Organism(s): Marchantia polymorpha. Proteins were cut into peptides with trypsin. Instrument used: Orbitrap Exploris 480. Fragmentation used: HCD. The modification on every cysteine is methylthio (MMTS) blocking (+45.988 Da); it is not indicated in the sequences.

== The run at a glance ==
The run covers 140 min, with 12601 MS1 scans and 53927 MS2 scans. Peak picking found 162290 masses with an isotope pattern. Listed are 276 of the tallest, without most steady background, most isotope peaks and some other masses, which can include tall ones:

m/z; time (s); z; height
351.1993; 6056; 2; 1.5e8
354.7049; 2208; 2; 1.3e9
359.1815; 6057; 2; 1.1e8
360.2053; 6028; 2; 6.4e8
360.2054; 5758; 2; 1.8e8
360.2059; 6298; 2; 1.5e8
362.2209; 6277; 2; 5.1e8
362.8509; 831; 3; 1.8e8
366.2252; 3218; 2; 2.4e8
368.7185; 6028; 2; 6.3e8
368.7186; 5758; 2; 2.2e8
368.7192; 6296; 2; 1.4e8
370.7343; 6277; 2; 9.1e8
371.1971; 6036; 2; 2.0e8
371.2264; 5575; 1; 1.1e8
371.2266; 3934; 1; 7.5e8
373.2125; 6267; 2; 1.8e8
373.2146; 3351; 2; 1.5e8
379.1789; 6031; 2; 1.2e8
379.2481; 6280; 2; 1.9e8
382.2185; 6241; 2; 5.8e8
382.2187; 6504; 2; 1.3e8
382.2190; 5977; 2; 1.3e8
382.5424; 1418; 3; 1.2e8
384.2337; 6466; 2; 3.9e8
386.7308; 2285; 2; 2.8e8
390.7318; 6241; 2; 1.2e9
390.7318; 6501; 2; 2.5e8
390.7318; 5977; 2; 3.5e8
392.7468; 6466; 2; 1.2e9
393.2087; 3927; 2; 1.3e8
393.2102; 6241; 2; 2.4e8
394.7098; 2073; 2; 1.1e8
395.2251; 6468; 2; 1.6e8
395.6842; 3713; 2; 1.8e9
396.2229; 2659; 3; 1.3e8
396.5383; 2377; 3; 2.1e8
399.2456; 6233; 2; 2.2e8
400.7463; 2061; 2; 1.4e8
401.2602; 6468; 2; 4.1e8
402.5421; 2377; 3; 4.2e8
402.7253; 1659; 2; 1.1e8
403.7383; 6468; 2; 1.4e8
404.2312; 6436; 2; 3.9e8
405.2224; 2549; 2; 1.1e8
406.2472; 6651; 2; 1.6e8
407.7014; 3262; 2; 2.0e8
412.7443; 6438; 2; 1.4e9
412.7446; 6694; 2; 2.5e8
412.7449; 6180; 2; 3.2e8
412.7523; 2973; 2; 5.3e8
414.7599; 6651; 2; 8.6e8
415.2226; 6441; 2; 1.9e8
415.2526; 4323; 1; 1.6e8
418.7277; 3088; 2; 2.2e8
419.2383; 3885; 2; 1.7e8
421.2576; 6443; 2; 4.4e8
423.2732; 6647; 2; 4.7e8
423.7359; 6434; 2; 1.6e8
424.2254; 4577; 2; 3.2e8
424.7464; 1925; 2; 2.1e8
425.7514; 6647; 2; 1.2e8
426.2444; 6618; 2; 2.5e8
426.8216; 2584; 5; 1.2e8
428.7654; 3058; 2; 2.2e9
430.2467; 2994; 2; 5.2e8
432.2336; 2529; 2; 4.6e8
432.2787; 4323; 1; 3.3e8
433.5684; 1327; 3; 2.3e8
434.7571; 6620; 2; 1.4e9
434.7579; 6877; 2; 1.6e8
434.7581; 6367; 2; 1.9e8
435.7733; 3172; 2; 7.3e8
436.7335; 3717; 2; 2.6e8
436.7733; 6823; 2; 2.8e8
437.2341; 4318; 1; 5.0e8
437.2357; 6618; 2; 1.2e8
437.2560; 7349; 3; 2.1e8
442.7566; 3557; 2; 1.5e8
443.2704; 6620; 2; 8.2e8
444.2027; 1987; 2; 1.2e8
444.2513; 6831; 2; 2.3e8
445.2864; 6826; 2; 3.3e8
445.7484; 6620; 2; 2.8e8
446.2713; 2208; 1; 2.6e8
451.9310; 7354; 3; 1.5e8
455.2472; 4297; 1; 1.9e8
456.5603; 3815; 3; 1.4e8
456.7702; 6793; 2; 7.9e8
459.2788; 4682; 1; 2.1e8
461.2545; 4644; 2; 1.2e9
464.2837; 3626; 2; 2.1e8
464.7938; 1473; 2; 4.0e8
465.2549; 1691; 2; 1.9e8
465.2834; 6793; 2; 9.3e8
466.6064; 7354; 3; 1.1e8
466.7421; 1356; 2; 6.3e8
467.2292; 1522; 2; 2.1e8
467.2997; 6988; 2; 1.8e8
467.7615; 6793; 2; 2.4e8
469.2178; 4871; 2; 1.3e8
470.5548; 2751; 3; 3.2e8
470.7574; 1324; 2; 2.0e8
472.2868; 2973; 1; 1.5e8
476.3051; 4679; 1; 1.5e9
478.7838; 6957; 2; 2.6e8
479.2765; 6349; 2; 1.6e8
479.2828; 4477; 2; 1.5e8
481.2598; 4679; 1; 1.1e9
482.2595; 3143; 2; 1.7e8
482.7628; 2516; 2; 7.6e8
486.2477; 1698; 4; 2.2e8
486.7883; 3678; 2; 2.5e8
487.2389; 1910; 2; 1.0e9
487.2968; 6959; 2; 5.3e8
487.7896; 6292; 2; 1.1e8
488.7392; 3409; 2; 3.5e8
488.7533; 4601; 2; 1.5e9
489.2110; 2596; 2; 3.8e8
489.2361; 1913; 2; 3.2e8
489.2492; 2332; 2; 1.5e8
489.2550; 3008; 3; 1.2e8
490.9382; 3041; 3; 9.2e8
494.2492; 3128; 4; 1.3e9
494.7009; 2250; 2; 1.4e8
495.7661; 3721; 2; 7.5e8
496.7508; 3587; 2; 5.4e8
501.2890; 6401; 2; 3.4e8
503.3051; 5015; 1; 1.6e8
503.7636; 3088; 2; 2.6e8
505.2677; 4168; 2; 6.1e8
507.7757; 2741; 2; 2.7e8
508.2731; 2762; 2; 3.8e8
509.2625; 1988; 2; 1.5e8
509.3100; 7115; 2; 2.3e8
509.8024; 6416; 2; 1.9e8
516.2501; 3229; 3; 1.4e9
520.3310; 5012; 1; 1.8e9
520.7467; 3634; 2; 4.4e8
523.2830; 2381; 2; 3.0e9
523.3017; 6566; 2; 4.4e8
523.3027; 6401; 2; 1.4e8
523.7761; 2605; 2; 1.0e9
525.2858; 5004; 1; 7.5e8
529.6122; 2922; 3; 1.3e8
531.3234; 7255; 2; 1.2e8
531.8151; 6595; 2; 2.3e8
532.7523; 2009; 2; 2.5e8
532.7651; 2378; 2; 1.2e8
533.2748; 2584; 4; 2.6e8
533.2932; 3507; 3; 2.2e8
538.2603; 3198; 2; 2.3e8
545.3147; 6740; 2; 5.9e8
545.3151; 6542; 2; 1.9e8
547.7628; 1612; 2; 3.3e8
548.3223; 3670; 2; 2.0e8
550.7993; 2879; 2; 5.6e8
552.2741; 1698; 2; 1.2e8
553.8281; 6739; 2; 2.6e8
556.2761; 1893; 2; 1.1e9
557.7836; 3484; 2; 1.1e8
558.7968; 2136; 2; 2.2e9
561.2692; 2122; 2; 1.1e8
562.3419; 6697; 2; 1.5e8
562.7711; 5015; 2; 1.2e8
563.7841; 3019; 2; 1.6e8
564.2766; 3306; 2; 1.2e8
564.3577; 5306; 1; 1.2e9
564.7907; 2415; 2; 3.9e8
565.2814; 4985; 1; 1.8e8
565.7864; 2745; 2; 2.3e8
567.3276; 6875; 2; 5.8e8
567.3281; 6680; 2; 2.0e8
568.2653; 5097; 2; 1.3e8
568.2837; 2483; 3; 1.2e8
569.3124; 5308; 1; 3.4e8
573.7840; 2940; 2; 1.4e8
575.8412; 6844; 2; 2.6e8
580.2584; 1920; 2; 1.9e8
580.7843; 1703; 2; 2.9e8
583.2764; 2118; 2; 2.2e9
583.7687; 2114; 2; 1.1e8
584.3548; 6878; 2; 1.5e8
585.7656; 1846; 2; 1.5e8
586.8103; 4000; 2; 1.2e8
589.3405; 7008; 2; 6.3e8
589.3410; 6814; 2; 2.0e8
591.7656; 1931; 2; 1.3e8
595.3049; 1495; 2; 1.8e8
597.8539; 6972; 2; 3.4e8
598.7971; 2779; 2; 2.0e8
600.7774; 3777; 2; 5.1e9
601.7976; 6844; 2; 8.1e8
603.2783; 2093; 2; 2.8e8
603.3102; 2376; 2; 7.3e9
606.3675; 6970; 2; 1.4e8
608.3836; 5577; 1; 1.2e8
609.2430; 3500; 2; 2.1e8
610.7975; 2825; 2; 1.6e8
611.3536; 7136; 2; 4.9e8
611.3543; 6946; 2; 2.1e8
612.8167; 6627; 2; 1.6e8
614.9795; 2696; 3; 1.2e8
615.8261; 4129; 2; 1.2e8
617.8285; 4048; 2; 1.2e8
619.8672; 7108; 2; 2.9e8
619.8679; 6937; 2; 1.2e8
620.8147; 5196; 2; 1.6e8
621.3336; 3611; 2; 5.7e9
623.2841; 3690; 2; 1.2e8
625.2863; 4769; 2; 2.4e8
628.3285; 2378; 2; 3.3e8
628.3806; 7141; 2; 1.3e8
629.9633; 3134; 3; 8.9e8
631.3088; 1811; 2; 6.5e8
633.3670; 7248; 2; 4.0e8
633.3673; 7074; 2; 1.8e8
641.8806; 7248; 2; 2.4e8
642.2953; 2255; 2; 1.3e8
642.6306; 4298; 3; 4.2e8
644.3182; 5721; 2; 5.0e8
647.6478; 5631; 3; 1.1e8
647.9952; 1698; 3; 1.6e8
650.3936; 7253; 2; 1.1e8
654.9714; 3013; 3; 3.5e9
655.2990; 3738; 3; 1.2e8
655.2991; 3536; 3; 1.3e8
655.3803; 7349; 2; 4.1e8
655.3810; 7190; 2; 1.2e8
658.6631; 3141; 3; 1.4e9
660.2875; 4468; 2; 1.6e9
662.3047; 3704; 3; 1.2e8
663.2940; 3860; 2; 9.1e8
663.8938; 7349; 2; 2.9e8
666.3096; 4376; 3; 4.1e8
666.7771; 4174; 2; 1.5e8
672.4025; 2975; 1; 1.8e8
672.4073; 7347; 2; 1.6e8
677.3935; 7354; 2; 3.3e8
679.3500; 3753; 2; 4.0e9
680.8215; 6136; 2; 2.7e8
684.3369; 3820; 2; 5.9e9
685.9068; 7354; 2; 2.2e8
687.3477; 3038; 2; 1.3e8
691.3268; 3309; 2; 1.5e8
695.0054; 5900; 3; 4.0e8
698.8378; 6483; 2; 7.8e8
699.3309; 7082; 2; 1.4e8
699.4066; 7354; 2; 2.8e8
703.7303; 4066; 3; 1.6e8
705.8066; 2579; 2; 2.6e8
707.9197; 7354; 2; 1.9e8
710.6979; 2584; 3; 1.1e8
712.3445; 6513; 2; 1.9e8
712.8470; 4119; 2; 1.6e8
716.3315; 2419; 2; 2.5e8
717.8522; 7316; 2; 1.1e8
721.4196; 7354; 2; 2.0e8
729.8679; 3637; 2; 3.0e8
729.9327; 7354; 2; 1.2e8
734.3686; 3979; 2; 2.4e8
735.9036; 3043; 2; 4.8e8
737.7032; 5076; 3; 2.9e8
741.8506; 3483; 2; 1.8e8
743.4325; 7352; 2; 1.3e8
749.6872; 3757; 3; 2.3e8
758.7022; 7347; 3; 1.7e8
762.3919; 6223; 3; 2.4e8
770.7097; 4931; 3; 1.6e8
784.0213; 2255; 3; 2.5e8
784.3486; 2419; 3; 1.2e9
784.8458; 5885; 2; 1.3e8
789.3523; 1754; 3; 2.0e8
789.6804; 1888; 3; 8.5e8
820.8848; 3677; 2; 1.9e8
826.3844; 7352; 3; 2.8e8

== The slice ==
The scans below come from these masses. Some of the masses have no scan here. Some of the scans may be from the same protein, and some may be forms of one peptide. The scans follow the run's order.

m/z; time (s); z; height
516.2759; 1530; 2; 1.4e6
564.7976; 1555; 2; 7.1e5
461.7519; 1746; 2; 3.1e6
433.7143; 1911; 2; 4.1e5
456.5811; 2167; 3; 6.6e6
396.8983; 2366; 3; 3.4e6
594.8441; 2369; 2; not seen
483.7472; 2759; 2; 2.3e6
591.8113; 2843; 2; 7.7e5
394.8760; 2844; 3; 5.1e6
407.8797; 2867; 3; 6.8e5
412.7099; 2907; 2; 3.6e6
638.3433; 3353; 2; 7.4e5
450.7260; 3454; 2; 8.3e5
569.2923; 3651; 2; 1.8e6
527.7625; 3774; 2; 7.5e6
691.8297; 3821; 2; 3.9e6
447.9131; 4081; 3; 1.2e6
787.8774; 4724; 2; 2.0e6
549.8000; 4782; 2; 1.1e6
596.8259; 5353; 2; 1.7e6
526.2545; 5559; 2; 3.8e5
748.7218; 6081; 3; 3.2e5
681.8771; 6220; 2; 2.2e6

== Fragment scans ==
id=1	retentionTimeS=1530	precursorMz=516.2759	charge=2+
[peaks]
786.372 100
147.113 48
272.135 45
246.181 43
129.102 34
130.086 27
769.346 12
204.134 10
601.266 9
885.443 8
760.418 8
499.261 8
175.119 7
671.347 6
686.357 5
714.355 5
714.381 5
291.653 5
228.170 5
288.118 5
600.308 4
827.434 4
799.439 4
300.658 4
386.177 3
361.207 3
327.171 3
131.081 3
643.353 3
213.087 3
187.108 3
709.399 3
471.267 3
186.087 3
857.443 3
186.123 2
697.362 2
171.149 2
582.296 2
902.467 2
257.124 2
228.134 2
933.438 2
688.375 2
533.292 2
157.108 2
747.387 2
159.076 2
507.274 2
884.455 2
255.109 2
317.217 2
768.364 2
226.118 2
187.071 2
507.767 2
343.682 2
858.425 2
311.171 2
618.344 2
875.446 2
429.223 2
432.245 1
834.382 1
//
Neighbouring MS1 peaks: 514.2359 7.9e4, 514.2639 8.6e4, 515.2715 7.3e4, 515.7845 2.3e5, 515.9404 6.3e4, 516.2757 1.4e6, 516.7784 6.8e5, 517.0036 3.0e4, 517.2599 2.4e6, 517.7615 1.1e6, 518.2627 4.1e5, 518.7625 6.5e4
Fragment ions: {"y1-H2O": 129.102, "y1-NH3": 130.086, "y1": 147.113, "int(AD-CO)": 159.076, "int(AD)": 187.071, "int(NI)": 228.134, "y2-H2O": 228.170, "y2": 246.181, "b2-NH3": 255.109, "b2": 272.135, "int(TAD)": 288.118, "b5-H2O²⁺": 291.653, "b5²⁺": 300.658, "b6-H2O²⁺": 327.171, "y3": 361.207, "b3": 386.177, "y8-H2O²⁺": 429.223, "y4": 432.245, "a4": 471.267, "b4": 499.261, "prec-H2O²⁺": 507.274, "prec-NH3²⁺": 507.767, "y5": 533.292, "b5-H2O": 582.296, "b5": 600.308, "a6": 643.353, "b6": 671.347, "y7": 760.418, "b7-H2O": 768.364, "b7-NH3": 769.346, "b7": 786.372, "y8-H2O": 857.443, "y8-NH3": 858.425, "y8": 875.446, "b8": 885.443}
Best match: RN[+0.9840]NITADVK - firm

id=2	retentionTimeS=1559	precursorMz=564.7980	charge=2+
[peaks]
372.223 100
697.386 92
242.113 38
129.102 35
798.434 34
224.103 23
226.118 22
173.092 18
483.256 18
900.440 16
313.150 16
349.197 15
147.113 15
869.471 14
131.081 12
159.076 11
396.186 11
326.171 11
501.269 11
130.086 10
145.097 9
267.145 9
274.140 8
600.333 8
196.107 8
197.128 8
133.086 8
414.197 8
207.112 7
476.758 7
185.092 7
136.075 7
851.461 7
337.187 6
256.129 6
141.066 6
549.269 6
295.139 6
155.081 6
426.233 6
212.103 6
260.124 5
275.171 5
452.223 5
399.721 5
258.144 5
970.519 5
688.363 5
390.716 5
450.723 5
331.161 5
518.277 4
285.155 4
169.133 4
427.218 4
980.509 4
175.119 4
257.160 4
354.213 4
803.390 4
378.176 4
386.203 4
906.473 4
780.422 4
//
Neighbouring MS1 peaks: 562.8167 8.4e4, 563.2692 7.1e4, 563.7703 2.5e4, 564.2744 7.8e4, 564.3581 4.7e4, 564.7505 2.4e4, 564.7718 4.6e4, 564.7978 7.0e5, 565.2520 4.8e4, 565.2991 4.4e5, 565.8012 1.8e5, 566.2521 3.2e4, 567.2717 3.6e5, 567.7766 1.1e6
Fragment ions: {"y1-H2O": 129.102, "y1-NH3": 130.086, "a2": 131.081, "b2-H2O": 141.066, "int(TA-CO)": 145.097, "y1": 147.113, "int(TA-H2O)": 155.081, "b2": 159.076, "int(PV-CO)": 169.133, "int(TA)": 173.092, "int(PV)": 197.128, "int(PQ)": 226.118, "b3-H2O": 242.113, "int(TTA-H2O)": 256.129, "y2-H2O": 257.160, "y2-NH3": 258.144, "b3": 260.124, "int(TTA)": 274.140, "y2": 275.171, "b4-H2O": 313.150, "int(PVE)": 326.171, "b4": 331.161, "y6²⁺": 349.197, "y3-H2O": 354.213, "y3": 372.223, "y7-H2O²⁺": 390.716, "y7²⁺": 399.721, "b5-H2O": 414.197, "y8-H2O²⁺": 426.233, "int(TPVE)": 427.218, "y9-H2O²⁺": 476.758, "y4-H2O": 483.256, "y4": 501.269, "y5": 600.333, "y6": 697.386, "y7-H2O": 780.422, "y7": 798.434, "y8-H2O": 851.461, "y8": 869.471, "y9": 970.519}
Best match: GTTATPVEPQK - firm

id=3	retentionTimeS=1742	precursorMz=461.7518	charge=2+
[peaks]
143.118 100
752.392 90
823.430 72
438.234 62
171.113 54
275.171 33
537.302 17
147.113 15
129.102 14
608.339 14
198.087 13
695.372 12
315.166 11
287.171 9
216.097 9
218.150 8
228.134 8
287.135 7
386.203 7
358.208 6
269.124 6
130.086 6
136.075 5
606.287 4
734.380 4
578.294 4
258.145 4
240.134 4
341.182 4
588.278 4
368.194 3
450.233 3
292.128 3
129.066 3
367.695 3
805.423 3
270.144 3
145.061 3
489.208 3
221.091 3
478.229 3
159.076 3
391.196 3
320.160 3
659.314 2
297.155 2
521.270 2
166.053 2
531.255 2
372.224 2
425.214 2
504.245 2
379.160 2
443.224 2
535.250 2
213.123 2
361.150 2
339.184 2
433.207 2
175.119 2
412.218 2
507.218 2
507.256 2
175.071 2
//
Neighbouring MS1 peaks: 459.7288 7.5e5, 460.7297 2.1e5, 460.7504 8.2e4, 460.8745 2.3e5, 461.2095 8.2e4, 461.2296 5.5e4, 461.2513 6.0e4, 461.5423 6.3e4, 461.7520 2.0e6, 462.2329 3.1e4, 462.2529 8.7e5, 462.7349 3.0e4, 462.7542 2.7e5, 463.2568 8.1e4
Fragment ions: {"int(AG)": 129.066, "y1-H2O": 129.102, "y1-NH3": 130.086, "Y immonium": 136.075, "a2": 143.118, "int(GS)": 145.061, "y1": 147.113, "int(SA)": 159.076, "b2": 171.113, "int(AGS-H2O)": 198.087, "int(AGS)": 216.097, "y2": 218.150, "int(YG)": 221.091, "b3": 228.134, "y3-NH3": 258.145, "y3": 275.171, "int(AGSA)": 287.135, "a4": 287.171, "int(YGA)": 292.128, "b4-H2O": 297.155, "b4": 315.166, "int(VYG)": 320.160, "y7-H2O²⁺": 339.184, "a5": 358.208, "y8-H2O²⁺": 367.695, "b5-H2O": 368.194, "b5": 386.203, "int(AVYG)": 391.196, "y9²⁺": 412.218, "y4": 438.234, "y5": 537.302, "y6": 608.339, "y7": 695.372, "y8-H2O": 734.380, "y8": 752.392, "y9-H2O": 805.423, "y9": 823.430}
Best match: VAGSAVYGAK - firm

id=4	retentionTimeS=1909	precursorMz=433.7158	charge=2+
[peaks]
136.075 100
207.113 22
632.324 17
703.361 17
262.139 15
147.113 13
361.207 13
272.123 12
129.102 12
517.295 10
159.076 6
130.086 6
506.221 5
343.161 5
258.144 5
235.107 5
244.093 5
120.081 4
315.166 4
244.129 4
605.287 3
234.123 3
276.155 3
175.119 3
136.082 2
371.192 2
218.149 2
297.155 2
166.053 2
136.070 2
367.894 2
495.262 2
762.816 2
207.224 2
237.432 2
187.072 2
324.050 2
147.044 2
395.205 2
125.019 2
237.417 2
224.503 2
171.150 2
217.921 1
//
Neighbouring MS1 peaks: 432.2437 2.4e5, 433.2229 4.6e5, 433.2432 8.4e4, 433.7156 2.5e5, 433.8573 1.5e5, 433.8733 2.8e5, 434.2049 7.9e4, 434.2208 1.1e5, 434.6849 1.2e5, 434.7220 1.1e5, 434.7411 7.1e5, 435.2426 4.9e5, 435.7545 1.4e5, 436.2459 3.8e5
Fragment ions: {"y1-H2O": 129.102, "y1-NH3": 130.086, "Y immonium": 136.075, "y1": 147.113, "int(AD-CO)": 159.076, "int(AD)": 187.072, "a2": 207.113, "b2": 235.107, "int(ADG)": 244.093, "y2-H2O": 244.129, "y2": 262.139, "int(DGV)": 272.123, "int(ADGV)": 343.161, "y3": 361.207, "int(DGVV)": 371.192, "b5": 506.221, "y5": 517.295, "b6": 605.287, "y6": 632.324, "y7": 703.361}
Best match: YADGVVDK - firm

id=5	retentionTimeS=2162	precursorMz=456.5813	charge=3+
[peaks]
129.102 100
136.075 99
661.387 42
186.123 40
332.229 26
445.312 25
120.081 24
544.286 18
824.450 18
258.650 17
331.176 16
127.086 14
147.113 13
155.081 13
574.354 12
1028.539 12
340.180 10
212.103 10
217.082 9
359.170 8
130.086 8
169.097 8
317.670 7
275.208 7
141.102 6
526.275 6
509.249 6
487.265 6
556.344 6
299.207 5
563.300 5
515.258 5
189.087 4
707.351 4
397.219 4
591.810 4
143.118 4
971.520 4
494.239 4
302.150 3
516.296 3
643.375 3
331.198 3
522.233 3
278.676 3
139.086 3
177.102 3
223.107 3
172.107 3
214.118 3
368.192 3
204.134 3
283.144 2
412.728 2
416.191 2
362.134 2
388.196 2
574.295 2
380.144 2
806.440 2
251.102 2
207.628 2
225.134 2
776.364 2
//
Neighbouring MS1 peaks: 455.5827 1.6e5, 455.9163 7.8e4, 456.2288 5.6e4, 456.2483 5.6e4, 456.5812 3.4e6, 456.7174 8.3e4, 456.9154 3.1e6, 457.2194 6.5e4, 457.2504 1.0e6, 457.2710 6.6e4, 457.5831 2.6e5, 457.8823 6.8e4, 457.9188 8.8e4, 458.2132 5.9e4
Fragment ions: {"F immonium": 120.081, "int(GP-CO)": 127.086, "y1-H2O": 129.102, "y1-NH3": 130.086, "Y immonium": 136.075, "y1": 147.113, "int(GP)": 155.081, "b2-NH3": 169.097, "b2": 186.123, "int(SE-CO)": 189.087, "int(GPG)": 212.103, "int(SE)": 217.082, "int(YS-CO)": 223.107, "b3-H2O": 225.134, "int(YS)": 251.102, "y2": 275.208, "y5-H2O²⁺": 278.676, "int(IGK)": 299.207, "int(PGF)": 302.150, "y6²⁺": 331.198, "y3": 332.229, "int(GPGF)": 359.170, "int(YSE-H2O)": 362.134, "int(YSE)": 380.144, "b5": 397.219, "y7²⁺": 412.728, "y4": 445.312, "b6-H2O": 526.275, "b6": 544.286, "y5-H2O": 556.344, "y10²⁺": 563.300, "y5": 574.354, "y11²⁺": 591.810, "y6-H2O": 643.375, "y6": 661.387, "b7": 707.351, "b8-H2O": 776.364, "y7-H2O": 806.440, "y7": 824.450, "y8": 971.520, "y9": 1028.539}
Best match: GKGPGFYSEIGKK - firm

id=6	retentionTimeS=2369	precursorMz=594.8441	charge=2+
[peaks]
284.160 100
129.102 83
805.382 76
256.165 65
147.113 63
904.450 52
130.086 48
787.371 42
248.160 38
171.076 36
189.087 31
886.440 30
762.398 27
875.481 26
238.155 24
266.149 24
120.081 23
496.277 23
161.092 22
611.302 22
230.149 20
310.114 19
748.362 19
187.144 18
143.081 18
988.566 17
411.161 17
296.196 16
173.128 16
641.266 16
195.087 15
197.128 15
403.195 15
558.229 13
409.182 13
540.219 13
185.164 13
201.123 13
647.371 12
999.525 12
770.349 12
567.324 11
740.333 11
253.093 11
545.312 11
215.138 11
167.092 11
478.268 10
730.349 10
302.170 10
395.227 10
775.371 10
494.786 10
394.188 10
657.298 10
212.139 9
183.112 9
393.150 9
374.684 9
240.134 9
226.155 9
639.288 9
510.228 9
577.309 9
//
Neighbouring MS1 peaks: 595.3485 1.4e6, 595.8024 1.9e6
Fragment ions: {"y1-H2O": 129.102, "y1-NH3": 130.086, "y1": 147.113, "a2": 173.128, "b2-H2O": 183.112, "b2": 201.123, "b3-H2O": 296.196, "y9²⁺": 494.786, "y10²⁺": 545.312, "y6": 647.371, "y7": 762.398, "y8": 875.481, "y9": 988.566}
Best match: VTLIDKGDTVK - firm

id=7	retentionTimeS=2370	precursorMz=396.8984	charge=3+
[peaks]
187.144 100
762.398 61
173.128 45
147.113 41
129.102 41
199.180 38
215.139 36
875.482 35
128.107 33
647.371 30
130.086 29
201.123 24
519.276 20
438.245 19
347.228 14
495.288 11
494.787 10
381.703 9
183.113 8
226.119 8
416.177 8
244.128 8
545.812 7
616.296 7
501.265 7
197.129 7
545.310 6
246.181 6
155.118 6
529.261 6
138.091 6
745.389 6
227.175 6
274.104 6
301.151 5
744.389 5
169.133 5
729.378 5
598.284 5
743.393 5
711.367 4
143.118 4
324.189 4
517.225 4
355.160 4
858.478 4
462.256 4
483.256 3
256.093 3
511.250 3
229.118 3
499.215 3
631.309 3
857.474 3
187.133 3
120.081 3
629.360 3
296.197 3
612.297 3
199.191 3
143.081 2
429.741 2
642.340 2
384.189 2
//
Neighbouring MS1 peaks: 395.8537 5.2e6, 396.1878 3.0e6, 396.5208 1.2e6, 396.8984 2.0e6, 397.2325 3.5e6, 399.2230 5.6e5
Same neutral mass as scan 6, in a different charge state and at about the same time. Shared peaks include scan 6's b2, y1, y6, y7, y8, y9²⁺ and y10²⁺.
Fragment ions: {"y1-H2O": 129.102, "y1-NH3": 130.086, "y1": 147.113, "a2": 173.128, "b2-H2O": 183.113, "int(TL-CO)": 187.144, "int(TL-H2O)": 197.129, "int(LI-CO)": 199.180, "b2": 201.123, "int(TL)": 215.139, "int(LI)": 227.175, "int(ID)": 229.118, "int(DK)": 244.128, "y2": 246.181, "int(GDT-H2O)": 256.093, "int(GDT)": 274.104, "b3-H2O": 296.197, "int(DKG)": 301.151, "y6²⁺": 324.189, "y3": 347.228, "y7²⁺": 381.703, "int(DKGD)": 416.177, "y8²⁺": 438.245, "y4": 462.256, "y9²⁺": 494.787, "y9²⁺ M+1": 495.288, "y5-H2O": 501.265, "y5": 519.276, "y10²⁺": 545.310, "y10²⁺ M+1": 545.812, "y6-H2O": 629.360, "y6": 647.371, "y7-H2O": 744.389, "y7": 762.398, "y8-H2O": 857.474, "y8": 875.482}
Best match: VTLIDKGDTVK - firm

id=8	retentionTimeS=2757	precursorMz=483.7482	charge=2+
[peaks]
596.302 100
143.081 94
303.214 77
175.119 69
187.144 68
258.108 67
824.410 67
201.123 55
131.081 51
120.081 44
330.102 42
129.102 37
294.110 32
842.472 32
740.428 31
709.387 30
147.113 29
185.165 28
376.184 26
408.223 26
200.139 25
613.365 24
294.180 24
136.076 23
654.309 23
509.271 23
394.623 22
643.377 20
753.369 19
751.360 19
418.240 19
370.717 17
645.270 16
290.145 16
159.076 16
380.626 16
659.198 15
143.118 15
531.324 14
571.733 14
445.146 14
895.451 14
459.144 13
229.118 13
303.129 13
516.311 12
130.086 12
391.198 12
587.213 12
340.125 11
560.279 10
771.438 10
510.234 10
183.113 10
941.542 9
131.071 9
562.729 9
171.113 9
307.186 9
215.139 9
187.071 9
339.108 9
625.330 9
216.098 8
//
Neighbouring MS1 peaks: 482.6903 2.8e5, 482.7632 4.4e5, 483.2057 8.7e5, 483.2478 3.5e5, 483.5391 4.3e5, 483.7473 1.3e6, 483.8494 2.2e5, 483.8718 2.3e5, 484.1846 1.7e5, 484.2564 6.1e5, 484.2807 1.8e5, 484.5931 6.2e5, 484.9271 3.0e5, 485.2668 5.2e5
Fragment ions: {"F immonium": 120.081, "y1-H2O": 129.102, "y1-NH3": 130.086, "b2": 143.081, "y1": 147.113, "b3": 258.108, "y5-NH3²⁺": 290.145, "y2": 294.180, "int(STN)": 303.129, "y3-NH3": 391.198, "y3": 408.223, "y4": 509.271, "y5": 596.302, "y6": 709.387, "y7": 824.410, "y8": 895.451}
Best match: AADISTNFK - firm

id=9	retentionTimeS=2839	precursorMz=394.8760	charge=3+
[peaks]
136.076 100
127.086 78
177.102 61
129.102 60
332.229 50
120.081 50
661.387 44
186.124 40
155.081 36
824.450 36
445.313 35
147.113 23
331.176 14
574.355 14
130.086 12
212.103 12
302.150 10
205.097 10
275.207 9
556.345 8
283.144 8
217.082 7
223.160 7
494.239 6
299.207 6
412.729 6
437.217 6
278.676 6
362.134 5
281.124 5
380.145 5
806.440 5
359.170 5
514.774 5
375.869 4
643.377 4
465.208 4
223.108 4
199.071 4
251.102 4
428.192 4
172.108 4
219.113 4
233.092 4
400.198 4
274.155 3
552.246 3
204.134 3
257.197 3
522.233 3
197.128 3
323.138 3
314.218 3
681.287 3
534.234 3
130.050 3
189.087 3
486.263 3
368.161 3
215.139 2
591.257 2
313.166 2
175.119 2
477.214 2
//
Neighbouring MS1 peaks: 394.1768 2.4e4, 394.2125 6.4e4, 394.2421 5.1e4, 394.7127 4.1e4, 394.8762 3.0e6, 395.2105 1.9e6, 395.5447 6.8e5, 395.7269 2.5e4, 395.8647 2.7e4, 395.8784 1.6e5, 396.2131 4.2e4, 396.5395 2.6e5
Compared with scan 5, this peptide measures about 185.12 Da lighter. The peaks in common include that scan's y1, y2, y3, y4, y5, y6, y7 and y7²⁺. Shifted by that mass: that scan's b5 to 212.103 (b3 here), b6 to 359.170 (b4 here), b7 to 522.233 (b5 here).
Fragment ions: {"F immonium": 120.081, "a2": 127.086, "y1-H2O": 129.102, "y1-NH3": 130.086, "Y immonium": 136.076, "y1": 147.113, "b2": 155.081, "int(GF-CO)": 177.102, "int(GK)": 186.124, "int(SE-CO)": 189.087, "int(SE-H2O)": 199.071, "int(GF)": 205.097, "b3": 212.103, "int(SE)": 217.082, "int(YS-CO)": 223.108, "y4²⁺": 223.160, "int(YS-H2O)": 233.092, "int(YS)": 251.102, "y2-H2O": 257.197, "y2": 275.207, "y5-H2O²⁺": 278.676, "int(IGK)": 299.207, "int(PGF)": 302.150, "y3-H2O": 314.218, "a4": 331.176, "y3": 332.229, "b4": 359.170, "int(YSE-H2O)": 362.134, "int(GFY)": 368.161, "y10³⁺": 375.869, "int(YSE)": 380.145, "y7²⁺": 412.729, "y4": 445.313, "y8²⁺": 486.263, "a5": 494.239, "y9²⁺": 514.774, "b5": 522.233, "int(PGFYS)": 552.246, "y5-H2O": 556.345, "y5": 574.355, "b6-H2O": 591.257, "y6-H2O": 643.377, "y6": 661.387, "int(PGFYSE)": 681.287, "y7-H2O": 806.440, "y7": 824.450}
Best match: GPGFYSEIGKK - firm

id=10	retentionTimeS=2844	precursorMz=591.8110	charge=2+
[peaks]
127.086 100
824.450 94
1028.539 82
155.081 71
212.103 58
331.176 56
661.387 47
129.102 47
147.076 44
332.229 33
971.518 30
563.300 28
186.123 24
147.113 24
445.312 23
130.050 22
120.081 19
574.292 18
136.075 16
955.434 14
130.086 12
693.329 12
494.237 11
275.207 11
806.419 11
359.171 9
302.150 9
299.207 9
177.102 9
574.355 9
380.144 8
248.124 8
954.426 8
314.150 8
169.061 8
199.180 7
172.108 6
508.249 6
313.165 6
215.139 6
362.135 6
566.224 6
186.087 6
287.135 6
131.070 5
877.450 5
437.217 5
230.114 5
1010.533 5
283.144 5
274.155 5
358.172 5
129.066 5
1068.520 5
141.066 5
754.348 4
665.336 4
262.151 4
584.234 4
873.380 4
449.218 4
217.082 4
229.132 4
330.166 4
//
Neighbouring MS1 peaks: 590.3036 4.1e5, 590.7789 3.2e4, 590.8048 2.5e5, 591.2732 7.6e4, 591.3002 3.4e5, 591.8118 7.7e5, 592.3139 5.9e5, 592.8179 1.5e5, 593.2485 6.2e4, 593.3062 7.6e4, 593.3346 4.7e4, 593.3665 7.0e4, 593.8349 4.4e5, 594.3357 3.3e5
The same neutral mass as scan 9, in a different charge state and at about the same time. Shared peaks include scan 9's b4, y1, y2, y3, y4, y5, y6 and y7.
Fragment ions: {"F immonium": 120.081, "a2": 127.086, "y1-H2O": 129.102, "y1-NH3": 130.086, "Y immonium": 136.075, "y1": 147.113, "b2": 155.081, "int(GK)": 186.123, "b3": 212.103, "int(SE)": 217.082, "y2": 275.207, "int(IGK)": 299.207, "int(PGF)": 302.150, "int(SEI)": 330.166, "a4": 331.176, "y3": 332.229, "b4": 359.171, "int(YSE-H2O)": 362.135, "int(YSE)": 380.144, "y4": 445.312, "y10²⁺": 563.300, "y5": 574.355, "y6": 661.387, "y7": 824.450, "y8": 971.518, "y9-H2O": 1010.533, "y9": 1028.539}
Best match: GPGFYSEIGKK - firm

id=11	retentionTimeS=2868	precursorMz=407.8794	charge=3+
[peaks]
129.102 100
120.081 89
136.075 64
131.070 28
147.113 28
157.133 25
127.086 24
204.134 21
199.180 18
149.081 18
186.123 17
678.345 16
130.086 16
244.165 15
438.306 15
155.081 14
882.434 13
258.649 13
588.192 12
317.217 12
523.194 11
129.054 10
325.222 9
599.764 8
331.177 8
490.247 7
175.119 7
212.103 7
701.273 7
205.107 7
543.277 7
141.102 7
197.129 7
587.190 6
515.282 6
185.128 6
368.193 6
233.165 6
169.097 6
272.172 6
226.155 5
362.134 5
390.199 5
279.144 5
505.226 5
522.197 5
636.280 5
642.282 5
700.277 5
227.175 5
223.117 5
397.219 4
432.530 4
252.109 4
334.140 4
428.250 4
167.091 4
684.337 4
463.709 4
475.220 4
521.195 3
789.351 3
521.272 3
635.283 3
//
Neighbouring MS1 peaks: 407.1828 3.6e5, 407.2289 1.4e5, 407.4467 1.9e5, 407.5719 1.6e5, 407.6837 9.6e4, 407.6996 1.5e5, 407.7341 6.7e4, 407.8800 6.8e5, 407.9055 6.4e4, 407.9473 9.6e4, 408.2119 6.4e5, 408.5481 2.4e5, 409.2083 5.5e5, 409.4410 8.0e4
Compared with scan 5, the neutral mass is about 146.11 Da lighter. Shared peaks include that scan's b2, b5 and y1. Moved by the same mass, divided by the ion's charge: that scan's y6 to 515.282 (y5 here), y7 to 678.345 (y6 here), y9 to 882.434 (y8 here), y10²⁺ to 490.247 (y9²⁺ here).
Fragment ions: {"F immonium": 120.081, "y1-H2O": 129.102, "y1-NH3": 130.086, "Y immonium": 136.075, "y1": 147.113, "b2-NH3": 169.097, "b2": 186.123, "y2": 204.134, "int(GPG)": 212.103, "y3": 317.217, "int(YS[-18.0106]E)": 362.134, "b5": 397.219, "y4-H2O": 428.250, "int(YS[-18.0106]EI)": 475.220, "y9²⁺": 490.247, "y5": 515.282, "y6": 678.345, "y8": 882.434}
Best match: GKGPGFYS[-18.0106]EIGK - tentative; GKGPGFYSE[-18.0106]IGK - tentative
Localization is not certain.

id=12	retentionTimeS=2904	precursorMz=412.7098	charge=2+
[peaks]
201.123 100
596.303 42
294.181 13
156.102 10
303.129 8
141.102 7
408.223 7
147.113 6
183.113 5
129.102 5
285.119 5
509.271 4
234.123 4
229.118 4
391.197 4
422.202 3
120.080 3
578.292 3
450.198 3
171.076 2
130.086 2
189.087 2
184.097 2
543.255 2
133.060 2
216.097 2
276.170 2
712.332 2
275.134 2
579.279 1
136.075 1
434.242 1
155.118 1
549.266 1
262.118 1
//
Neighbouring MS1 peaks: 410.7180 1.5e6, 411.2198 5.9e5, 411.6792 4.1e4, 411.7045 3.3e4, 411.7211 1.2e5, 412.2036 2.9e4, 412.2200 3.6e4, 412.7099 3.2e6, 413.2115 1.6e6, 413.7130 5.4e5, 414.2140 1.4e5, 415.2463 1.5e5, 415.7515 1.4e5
Compared with scan 8, this peptide measures about 142.08 Da lighter. Shared peaks include that scan's y1, y2, y3, y4 and y5.
Fragment ions: {"F immonium": 120.080, "y1-H2O": 129.102, "y1-NH3": 130.086, "y1": 147.113, "int(ST-H2O)": 171.076, "int(ST)": 189.087, "a2": 201.123, "int(TN)": 216.097, "b2": 229.118, "int(NF-CO)": 234.123, "int(NF)": 262.118, "y2-H2O": 276.170, "int(STN-H2O)": 285.119, "y2": 294.181, "int(STN)": 303.129, "y3-NH3": 391.197, "y3": 408.223, "int(STNF)": 450.198, "y4": 509.271, "y5-H2O": 578.292, "y5-NH3": 579.279, "y5": 596.303}
Best match: DISTNFK - firm

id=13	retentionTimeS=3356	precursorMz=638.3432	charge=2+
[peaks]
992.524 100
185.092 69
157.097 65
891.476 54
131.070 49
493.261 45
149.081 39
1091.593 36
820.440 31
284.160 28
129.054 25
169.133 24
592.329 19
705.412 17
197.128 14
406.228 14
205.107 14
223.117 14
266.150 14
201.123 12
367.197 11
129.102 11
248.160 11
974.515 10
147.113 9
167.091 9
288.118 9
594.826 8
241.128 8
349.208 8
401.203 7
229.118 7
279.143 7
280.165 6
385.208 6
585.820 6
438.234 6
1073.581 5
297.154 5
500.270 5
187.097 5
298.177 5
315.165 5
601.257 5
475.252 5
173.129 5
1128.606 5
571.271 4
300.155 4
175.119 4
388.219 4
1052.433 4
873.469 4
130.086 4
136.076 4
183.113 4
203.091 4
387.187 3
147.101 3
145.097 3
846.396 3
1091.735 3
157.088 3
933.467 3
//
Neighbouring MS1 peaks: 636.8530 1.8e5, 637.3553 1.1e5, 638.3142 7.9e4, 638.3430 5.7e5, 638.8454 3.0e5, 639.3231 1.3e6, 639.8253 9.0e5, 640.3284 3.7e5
Fragment ions: {"y1-H2O": 129.102, "y1-NH3": 130.086, "y1": 147.113, "a2": 157.097, "int(PV-CO)": 169.133, "int(VT-CO)": 173.129, "int(VT-H2O)": 183.113, "b2": 185.092, "int(PV)": 197.128, "int(VT)": 201.123, "int(DL)": 229.118, "y2": 248.160, "b3-H2O": 266.150, "int(PVT-H2O)": 280.165, "b3": 284.160, "int(TAD)": 288.118, "int(PVT)": 298.177, "int(ADL)": 300.155, "y3": 349.208, "b4-H2O": 367.197, "b4": 385.208, "int(VTAD)": 387.187, "y4-H2O": 388.219, "int(TADL)": 401.203, "y4": 406.228, "b5-H2O": 438.234, "y5-H2O": 475.252, "y5": 493.261, "b6": 571.271, "y12-H2O²⁺": 585.820, "y6": 592.329, "y12²⁺": 594.826, "y7": 705.412, "y8": 820.440, "y9-H2O": 873.469, "y9": 891.476, "y10-H2O": 974.515, "y10": 992.524, "y11-H2O": 1073.581, "y11": 1091.593}
Best match: SPVTADLVSGTTK - firm

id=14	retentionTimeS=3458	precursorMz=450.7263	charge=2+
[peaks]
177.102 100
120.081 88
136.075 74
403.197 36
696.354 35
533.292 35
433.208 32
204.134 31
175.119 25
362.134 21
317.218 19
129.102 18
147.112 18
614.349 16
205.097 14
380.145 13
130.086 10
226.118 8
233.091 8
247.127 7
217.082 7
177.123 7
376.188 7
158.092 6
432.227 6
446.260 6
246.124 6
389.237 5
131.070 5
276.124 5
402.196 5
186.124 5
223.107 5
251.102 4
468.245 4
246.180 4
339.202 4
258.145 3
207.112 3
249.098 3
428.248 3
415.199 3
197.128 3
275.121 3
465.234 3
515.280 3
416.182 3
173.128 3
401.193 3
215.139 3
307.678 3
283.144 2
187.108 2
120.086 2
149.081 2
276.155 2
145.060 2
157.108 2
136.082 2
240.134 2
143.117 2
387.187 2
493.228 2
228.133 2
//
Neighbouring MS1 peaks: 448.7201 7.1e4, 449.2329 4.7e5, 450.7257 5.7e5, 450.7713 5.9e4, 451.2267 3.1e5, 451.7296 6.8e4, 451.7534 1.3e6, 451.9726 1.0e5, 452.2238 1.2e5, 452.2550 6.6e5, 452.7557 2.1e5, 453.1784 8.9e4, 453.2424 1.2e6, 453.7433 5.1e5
Fragment ions: {"F immonium": 120.081, "y1-H2O": 129.102, "y1-NH3": 130.086, "Y immonium": 136.075, "y1": 147.112, "a2": 177.102, "y2-H2O": 186.124, "y2-NH3": 187.108, "y2": 204.134, "b2": 205.097, "int(SE)": 217.082, "int(YS-CO)": 223.107, "int(YS-H2O)": 233.091, "int(YS)": 251.102, "y5-H2O²⁺": 258.145, "y3": 317.218, "int(YSE-H2O)": 362.134, "int(YSE)": 380.145, "int(SEIG)": 387.187, "y4-H2O": 428.248, "y4": 446.260, "int(YSEI)": 493.228, "y5-H2O": 515.280, "y5": 533.292, "y6": 696.354}
Best match: GFYSEIGK - firm

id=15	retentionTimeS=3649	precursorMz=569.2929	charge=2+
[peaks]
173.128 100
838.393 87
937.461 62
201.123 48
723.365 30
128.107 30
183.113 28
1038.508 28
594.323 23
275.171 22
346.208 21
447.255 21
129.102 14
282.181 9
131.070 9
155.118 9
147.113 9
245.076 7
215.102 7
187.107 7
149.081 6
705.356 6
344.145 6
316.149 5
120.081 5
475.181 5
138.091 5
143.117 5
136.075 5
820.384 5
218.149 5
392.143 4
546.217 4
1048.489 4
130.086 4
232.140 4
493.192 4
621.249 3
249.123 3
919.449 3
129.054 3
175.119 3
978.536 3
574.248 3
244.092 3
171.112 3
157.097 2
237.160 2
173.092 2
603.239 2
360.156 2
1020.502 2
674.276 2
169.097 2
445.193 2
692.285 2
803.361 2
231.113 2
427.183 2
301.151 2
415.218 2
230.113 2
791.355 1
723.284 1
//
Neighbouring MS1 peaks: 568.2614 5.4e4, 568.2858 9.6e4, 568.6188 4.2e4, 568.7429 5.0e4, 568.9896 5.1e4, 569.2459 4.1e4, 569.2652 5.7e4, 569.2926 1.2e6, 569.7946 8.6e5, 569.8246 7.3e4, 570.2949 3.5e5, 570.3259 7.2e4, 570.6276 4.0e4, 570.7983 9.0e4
Fragment ions: {"F immonium": 120.081, "y1-H2O": 129.102, "y1-NH3": 130.086, "y1": 147.113, "int(TA)": 173.092, "a2": 173.128, "b2-H2O": 183.113, "int(VD-CO)": 187.107, "b2": 201.123, "int(VD)": 215.102, "y2": 218.149, "int(TAG)": 230.113, "int(FT-H2O)": 231.113, "int(DE)": 245.076, "int(FT)": 249.123, "y3": 275.171, "b3-H2O": 282.181, "int(TAGA)": 301.151, "int(TVD)": 316.149, "int(VDE)": 344.145, "y4": 346.208, "int(DEF)": 392.143, "b4": 415.218, "int(TVDE)": 445.193, "y5": 447.255, "int(DEFT)": 493.192, "y6": 594.323, "y7-H2O": 705.356, "y7": 723.365, "y8-H2O": 820.384, "y8": 838.393, "y9-H2O": 919.449, "y9": 937.461, "y10-H2O": 1020.502, "y10": 1038.508}
Best match: VTVDEFTAGAK - firm

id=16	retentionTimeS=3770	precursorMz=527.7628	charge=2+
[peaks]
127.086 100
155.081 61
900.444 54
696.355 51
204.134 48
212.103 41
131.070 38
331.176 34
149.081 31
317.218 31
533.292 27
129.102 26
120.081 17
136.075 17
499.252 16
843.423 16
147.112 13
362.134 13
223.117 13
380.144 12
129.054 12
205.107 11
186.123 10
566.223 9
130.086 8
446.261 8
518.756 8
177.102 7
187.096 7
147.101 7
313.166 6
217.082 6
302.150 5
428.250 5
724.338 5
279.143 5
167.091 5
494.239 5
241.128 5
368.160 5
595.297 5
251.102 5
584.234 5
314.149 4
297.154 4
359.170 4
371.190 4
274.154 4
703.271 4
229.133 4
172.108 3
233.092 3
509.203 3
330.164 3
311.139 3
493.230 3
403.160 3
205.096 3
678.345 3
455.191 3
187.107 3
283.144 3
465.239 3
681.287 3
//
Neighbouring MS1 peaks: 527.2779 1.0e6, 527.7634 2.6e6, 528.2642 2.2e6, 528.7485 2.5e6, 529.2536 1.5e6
Relative to scan 9, this peptide measures about 128.10 Da lighter. Recurring here: scan 9's b2, b3, b4 and y1. Shifted by that mass: scan 9's y3 to 204.134 (y2 here), y4 to 317.218 (y3 here), y5 to 446.261 (y4 here), y6 to 533.292 (y5 here), y7 to 696.355 (y6 here).
Fragment ions: {"F immonium": 120.081, "a2": 127.086, "y1-H2O": 129.102, "y1-NH3": 130.086, "Y immonium": 136.075, "y1": 147.112, "b2": 155.081, "int(GF-CO)": 177.102, "y2-H2O": 186.123, "y2-NH3": 187.107, "y2": 204.134, "int(GF)": 205.096, "b3": 212.103, "int(SE)": 217.082, "int(YS-H2O)": 233.092, "int(YS)": 251.102, "int(FY-CO)": 283.144, "int(PGF)": 302.150, "int(FY)": 311.139, "y3": 317.218, "int(SEI)": 330.164, "a4": 331.176, "b4": 359.170, "int(YSE-H2O)": 362.134, "int(GFY)": 368.160, "int(YSE)": 380.144, "y4-H2O": 428.250, "y4": 446.261, "int(GFYS)": 455.191, "int(YSEI)": 493.230, "y9²⁺": 499.252, "prec-H2O²⁺": 518.756, "y5": 533.292, "y6-H2O": 678.345, "int(PGFYSE)": 681.287, "y6": 696.355, "y7": 843.423, "y8": 900.444}
Best match: GPGFYSEIGK - firm

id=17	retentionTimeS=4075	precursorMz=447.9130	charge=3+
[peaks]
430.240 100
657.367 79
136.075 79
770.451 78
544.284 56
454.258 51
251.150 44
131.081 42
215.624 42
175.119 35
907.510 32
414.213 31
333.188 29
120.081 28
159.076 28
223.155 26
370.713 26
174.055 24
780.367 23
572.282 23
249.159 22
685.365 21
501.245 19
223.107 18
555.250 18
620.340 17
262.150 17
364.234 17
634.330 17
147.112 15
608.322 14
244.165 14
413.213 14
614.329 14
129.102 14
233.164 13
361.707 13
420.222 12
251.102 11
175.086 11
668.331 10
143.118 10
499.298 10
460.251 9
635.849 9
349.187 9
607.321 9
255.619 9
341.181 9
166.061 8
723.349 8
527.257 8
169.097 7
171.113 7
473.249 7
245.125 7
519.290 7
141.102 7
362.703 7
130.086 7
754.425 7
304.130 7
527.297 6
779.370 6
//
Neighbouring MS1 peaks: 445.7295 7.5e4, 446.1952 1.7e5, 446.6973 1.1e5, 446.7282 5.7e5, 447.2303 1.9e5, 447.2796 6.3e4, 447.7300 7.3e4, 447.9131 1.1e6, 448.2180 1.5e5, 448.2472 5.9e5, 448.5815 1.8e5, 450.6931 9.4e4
Fragment ions: {"a2": 131.081, "Y immonium": 136.075, "int(PA-CO)": 141.102, "b2": 159.076, "int(PA)": 169.097, "y1": 175.119, "y4²⁺": 215.624, "int(SY-CO)": 223.107, "int(LH-CO)": 223.155, "y2-NH3": 245.125, "int(SY)": 251.102, "int(LH)": 251.150, "y2": 262.150, "b3-H2O": 304.130, "y3": 333.188, "int(LHL)": 364.234, "y4-NH3": 413.213, "int(YLH)": 414.213, "y4": 430.240, "y8²⁺": 454.258, "int(SYLH)": 501.245, "y5-NH3": 527.257, "int(YLHL)": 527.297, "y5": 544.284, "b5": 572.282, "y11²⁺": 635.849, "y6": 657.367, "b6": 685.365, "y7": 770.451, "y8": 907.510}
Best match: ASYLHLINPASR - firm

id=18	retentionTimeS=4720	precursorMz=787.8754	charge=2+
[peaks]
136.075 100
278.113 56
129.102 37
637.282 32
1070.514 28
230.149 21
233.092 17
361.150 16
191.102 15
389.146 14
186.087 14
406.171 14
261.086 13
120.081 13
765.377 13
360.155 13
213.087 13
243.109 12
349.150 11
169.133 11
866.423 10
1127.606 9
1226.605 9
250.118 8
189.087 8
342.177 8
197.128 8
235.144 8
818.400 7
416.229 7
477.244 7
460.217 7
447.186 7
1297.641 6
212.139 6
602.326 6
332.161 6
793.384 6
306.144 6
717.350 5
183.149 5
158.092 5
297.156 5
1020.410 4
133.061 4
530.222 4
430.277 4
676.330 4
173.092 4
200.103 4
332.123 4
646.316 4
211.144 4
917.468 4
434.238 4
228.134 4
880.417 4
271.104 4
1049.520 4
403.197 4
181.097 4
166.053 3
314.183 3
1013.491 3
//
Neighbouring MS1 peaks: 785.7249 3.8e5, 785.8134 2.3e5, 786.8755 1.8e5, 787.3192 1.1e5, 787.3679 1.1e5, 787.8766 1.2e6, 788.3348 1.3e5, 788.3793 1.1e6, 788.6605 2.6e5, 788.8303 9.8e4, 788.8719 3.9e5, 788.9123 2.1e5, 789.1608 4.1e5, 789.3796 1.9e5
Fragment ions: {"F immonium": 120.081, "Y immonium": 136.075, "int(NA-CO)": 158.092, "y2-H2O": 173.092, "int(NA)": 186.087, "int(ST)": 189.087, "y2": 191.102, "int(TK-H2O)": 212.139, "int(PD)": 213.087, "int(AGV)": 228.134, "int(TK)": 230.149, "int(NAG)": 243.109, "a2": 250.118, "b2-NH3": 261.086, "b2": 278.113, "int(GFT)": 306.144, "b3-NH3": 332.123, "int(NAGV)": 342.177, "b3": 349.150, "int(PDF)": 360.155, "b4-NH3": 389.146, "b4": 406.171, "int(GFTK)": 434.238, "int(PDFS)": 447.186, "y6": 637.282, "y7": 765.377, "y8": 866.423, "y9": 1013.491, "y10": 1070.514, "y12": 1226.605}
Best match: YNAGVGFTKPDFSTA - firm

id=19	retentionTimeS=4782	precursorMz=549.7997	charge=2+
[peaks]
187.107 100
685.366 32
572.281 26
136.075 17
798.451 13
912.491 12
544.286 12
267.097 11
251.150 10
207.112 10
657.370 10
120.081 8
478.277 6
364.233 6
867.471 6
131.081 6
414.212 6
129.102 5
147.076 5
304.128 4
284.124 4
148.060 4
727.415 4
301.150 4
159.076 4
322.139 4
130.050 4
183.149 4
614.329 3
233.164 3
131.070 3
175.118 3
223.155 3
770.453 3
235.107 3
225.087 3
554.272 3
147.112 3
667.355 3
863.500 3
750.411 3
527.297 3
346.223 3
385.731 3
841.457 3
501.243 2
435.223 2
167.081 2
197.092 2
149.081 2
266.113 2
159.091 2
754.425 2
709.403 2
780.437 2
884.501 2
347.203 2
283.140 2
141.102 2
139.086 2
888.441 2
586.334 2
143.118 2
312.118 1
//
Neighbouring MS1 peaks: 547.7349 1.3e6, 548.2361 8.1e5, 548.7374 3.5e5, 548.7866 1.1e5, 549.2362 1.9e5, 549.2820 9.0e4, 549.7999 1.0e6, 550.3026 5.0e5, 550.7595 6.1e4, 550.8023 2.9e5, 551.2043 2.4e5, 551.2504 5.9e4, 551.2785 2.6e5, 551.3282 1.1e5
Compared with scan 17, this peptide measures about 243.13 Da lighter. The peaks in common include that scan's b2, b5 and b6. Moved by the same mass: scan 17's y4 to 187.107 (y2 here), y5 to 301.150 (y3 here).
Fragment ions: {"a2": 131.081, "Y immonium": 136.075, "b2": 159.076, "y2": 187.107, "int(LH-CO)": 223.155, "int(LH)": 251.150, "y3-H2O": 283.140, "y3-NH3": 284.124, "y3": 301.150, "b3-H2O": 304.128, "b3": 322.139, "int(LHL)": 364.233, "int(YLH)": 414.212, "b4": 435.223, "int(HLIN)": 478.277, "int(SYLH)": 501.243, "int(YLHL)": 527.297, "a5": 544.286, "b5-H2O": 554.272, "b5": 572.281, "a6": 657.370, "b6-H2O": 667.355, "b6": 685.366, "a7": 770.453, "b7-H2O": 780.437, "b7": 798.451, "a8": 884.501, "b8": 912.491}
Best match: ASYLHLINPA - firm

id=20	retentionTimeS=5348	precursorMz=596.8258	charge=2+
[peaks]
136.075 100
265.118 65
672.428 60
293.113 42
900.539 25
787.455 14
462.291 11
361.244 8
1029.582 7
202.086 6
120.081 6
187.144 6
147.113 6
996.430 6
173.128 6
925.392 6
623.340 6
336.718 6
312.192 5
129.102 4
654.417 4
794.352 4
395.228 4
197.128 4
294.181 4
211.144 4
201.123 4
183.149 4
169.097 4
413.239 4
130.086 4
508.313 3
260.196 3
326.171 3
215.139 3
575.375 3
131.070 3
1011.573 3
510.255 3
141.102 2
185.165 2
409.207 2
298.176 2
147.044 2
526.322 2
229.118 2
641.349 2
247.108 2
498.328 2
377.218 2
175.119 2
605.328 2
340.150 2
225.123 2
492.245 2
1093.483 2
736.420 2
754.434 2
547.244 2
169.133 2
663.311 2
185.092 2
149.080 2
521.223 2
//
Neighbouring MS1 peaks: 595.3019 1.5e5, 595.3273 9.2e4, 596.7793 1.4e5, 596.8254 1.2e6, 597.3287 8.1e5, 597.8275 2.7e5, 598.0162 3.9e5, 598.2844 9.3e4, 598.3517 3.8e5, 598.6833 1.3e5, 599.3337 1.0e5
Fragment ions: {"y1-H2O": 129.102, "y1-NH3": 130.086, "Y immonium": 136.075, "y1": 147.113, "int(PL-CO)": 183.149, "int(LT-CO)": 187.144, "int(LT-H2O)": 197.128, "int(LD-CO)": 201.123, "int(PL)": 211.144, "int(LT)": 215.139, "int(LD)": 229.118, "y2": 260.196, "a2": 265.118, "b2": 293.113, "int(PLT-H2O)": 294.181, "int(PLT)": 312.192, "int(LDP)": 326.171, "y6²⁺": 336.718, "y3": 361.244, "int(PLTT)": 413.239, "y4": 462.291, "b4": 521.223, "int(PLTTL)": 526.322, "y5": 575.375, "y6-H2O": 654.417, "y6": 672.428, "y7": 787.455, "y8": 900.539, "y9-H2O": 1011.573, "y9": 1029.582}
Best match: YELDPLTTLK - firm

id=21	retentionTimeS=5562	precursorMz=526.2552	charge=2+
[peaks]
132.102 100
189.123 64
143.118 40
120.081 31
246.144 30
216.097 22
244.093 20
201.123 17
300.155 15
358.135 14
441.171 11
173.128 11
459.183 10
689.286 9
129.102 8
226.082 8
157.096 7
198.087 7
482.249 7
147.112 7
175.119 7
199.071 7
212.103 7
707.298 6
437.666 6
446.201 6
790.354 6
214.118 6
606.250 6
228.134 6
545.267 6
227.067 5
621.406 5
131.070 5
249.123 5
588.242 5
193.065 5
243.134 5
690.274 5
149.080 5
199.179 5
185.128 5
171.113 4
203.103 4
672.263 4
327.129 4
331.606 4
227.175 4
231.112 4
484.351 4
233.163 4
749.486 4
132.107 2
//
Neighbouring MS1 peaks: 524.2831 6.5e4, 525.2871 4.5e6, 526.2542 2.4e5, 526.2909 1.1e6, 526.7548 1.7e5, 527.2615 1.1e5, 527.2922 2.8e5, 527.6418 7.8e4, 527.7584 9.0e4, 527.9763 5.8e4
Fragment ions: {"F immonium": 120.081, "int(VG-CO)": 129.102, "y1": 132.102, "int(VG)": 157.096, "y2-H2O": 171.113, "int(TV-CO)": 173.128, "y2": 189.123, "int(TV)": 201.123, "int(VGG)": 214.118, "a2": 216.097, "b2-H2O": 226.082, "b2-NH3": 227.067, "y3-H2O": 228.134, "int(TF-H2O)": 231.112, "b2": 244.093, "y3": 246.144, "int(TF)": 249.123, "b3": 358.135, "b4-H2O": 441.171, "b4": 459.183, "b5-H2O": 588.242, "b5": 606.250, "b6-H2O": 689.286, "b6-NH3": 690.274, "b6": 707.298}
Best match: NENTFTVGGL - firm

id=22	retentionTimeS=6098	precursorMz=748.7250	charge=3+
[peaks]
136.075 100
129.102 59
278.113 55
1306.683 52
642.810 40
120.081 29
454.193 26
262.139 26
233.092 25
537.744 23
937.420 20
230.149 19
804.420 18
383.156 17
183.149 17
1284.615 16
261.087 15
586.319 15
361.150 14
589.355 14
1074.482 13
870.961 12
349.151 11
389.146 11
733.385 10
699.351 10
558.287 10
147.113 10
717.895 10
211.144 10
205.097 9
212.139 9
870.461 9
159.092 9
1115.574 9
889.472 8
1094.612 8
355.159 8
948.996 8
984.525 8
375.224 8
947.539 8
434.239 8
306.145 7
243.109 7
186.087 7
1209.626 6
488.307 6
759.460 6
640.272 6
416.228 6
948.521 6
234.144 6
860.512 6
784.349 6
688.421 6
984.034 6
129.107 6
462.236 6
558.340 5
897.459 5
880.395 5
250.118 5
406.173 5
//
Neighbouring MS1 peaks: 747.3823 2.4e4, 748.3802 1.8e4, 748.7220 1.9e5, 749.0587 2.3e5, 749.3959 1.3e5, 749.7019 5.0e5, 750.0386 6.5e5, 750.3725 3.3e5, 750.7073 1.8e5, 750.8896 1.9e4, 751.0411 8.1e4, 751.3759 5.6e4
Against scan 18, the neutral mass is about 669.42 Da heavier. Recurring here: scan 18's b2, b3 and b4. Shifted by that mass: scan 18's y2 to 860.512 (y8 here), y6 to 1306.683 (y12 here).
Fragment ions: {"F immonium": 120.081, "y1-H2O": 129.102, "Y immonium": 136.075, "y1": 147.113, "int(NA)": 186.087, "int(GF)": 205.097, "int(TK-H2O)": 212.139, "int(TK)": 230.149, "int(NAG)": 243.109, "a2": 250.118, "b2-NH3": 261.087, "y2": 262.139, "b2": 278.113, "int(GFT)": 306.145, "b3": 349.151, "y3": 375.224, "b4-NH3": 389.146, "b4": 406.173, "int(GFTK)": 434.239, "y4": 488.307, "y5": 589.355, "y6": 688.421, "y13²⁺": 717.895, "y7": 759.460, "y8": 860.512, "y16²⁺": 870.461, "y16²⁺ M+1": 870.961, "y9": 947.539, "y18²⁺": 948.521, "y19²⁺": 984.034, "y10": 1094.612, "y11": 1209.626, "y12": 1306.683}
Best match: YNAGVGFTKPDFSTAVTLIDK - firm

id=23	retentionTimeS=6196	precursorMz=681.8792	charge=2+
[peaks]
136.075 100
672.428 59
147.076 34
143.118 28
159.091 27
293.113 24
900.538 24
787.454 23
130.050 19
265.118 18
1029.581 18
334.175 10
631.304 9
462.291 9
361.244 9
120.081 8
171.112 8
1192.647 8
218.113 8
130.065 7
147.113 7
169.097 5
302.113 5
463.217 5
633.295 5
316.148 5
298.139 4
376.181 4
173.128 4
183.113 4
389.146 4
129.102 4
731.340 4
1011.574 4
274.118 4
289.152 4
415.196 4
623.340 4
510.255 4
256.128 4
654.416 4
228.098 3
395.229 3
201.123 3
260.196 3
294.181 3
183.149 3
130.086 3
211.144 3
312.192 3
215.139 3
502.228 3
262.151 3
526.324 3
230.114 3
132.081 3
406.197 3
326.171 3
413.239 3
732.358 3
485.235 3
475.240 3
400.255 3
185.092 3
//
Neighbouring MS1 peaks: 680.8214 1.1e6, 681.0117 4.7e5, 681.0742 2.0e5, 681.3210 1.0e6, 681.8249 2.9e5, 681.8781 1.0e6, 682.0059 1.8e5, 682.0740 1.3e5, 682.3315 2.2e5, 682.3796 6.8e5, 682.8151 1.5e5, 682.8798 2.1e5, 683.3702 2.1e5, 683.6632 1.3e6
Relative to scan 20, the neutral mass is about 170.11 Da heavier. Recurring here: that scan's y1, y2, y3, y4, y6, y7, y8 and y9. Moved by the same mass: that scan's b2 to 463.217 (b4 here).
Fragment ions: {"y1-H2O": 129.102, "y1-NH3": 130.086, "Y immonium": 136.075, "a2": 143.118, "y1": 147.113, "b2": 171.112, "int(PL-CO)": 183.149, "int(PL)": 211.144, "int(LT)": 215.139, "y2": 260.196, "int(YE-CO)": 265.118, "int(YE)": 293.113, "int(PLT-H2O)": 294.181, "int(PLT)": 312.192, "int(LDP)": 326.171, "b3": 334.175, "y3": 361.244, "int(LYE)": 406.197, "int(PLTT)": 413.239, "y4": 462.291, "b4": 463.217, "int(PLTTL)": 526.324, "y6-H2O": 654.416, "y6": 672.428, "y7": 787.454, "y8": 900.538, "y9-H2O": 1011.574, "y9": 1029.581, "y10": 1192.647}
Best match: GLYELDPLTTLK - firm

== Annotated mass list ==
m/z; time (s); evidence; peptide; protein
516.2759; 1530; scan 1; RN[+0.9840]NITADVK; Uncharacterized protein (A0A176VF96)
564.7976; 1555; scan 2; GTTATPVEPQK; Protein TIC 40, chloroplastic (A0A176WRC8)
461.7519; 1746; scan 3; VAGSAVYGAK; ribulose-phosphate 3-epimerase (A0A176WRD6)
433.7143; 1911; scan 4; YADGVVDK; Peptidase S9 prolyl oligopeptidase catalytic domain-containing protein (A0AAF6AUA0)
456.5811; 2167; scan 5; GKGPGFYSEIGKK; Uncharacterized protein (A0A176VF96)
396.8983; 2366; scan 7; VTLIDKGDTVK; Uncharacterized protein (A0A176VF96)
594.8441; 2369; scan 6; VTLIDKGDTVK; Uncharacterized protein (A0A176VF96)
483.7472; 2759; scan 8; AADISTNFK; Uncharacterized protein (A0A176VF96)
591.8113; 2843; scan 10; GPGFYSEIGKK; Uncharacterized protein (A0A176VF96)
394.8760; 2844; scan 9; GPGFYSEIGKK; Uncharacterized protein (A0A176VF96)
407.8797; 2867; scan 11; GKGPGFYS[-18.0106]EIGK (site uncertain); Uncharacterized protein (A0A176VF96)
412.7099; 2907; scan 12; DISTNFK; Uncharacterized protein (A0A176VF96)
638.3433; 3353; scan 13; SPVTADLVSGTTK; Peptidase S9 prolyl oligopeptidase catalytic domain-containing protein (A0AAF6AUA0)
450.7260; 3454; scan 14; GFYSEIGK; Uncharacterized protein (A0A176VF96)
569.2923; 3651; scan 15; VTVDEFTAGAK; Uncharacterized protein (A0A176VF96)
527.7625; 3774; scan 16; GPGFYSEIGK; Uncharacterized protein (A0A176VF96)
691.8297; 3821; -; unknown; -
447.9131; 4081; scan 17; ASYLHLINPASR; Uncharacterized protein (A0A176VF96)
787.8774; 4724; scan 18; YNAGVGFTKPDFSTA; Uncharacterized protein (A0A176VF96)
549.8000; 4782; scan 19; ASYLHLINPA; Uncharacterized protein (A0A176VF96)
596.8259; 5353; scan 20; YELDPLTTLK; Uncharacterized protein (A0A176VF96)
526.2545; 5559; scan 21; NENTFTVGGL; Uncharacterized protein (A0A176VF96)
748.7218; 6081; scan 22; YNAGVGFTKPDFSTAVTLIDK; Uncharacterized protein (A0A176VF96)
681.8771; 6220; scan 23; GLYELDPLTTLK; Uncharacterized protein (A0A176VF96)

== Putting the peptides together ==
- Scans 1, 5, 6, 7, 8, 9, 10, 11, 12, 14, 15, 16, 17, 18, 19, 20, 21, 22 and 23: 17 peptides of Uncharacterized protein (AXG93_461s1220, A0A176VF96). These scans cover residues 2-14, 63-80, 91-101, 168-205 and 219-238 of its 286 residues.
- Scans 4 and 13: 2 peptides of Peptidase S9 prolyl oligopeptidase catalytic domain-containing protein (Mp_1g25790, A0AAF6AUA0). These scans cover residues 102-114 and 217-224 of its 762 residues.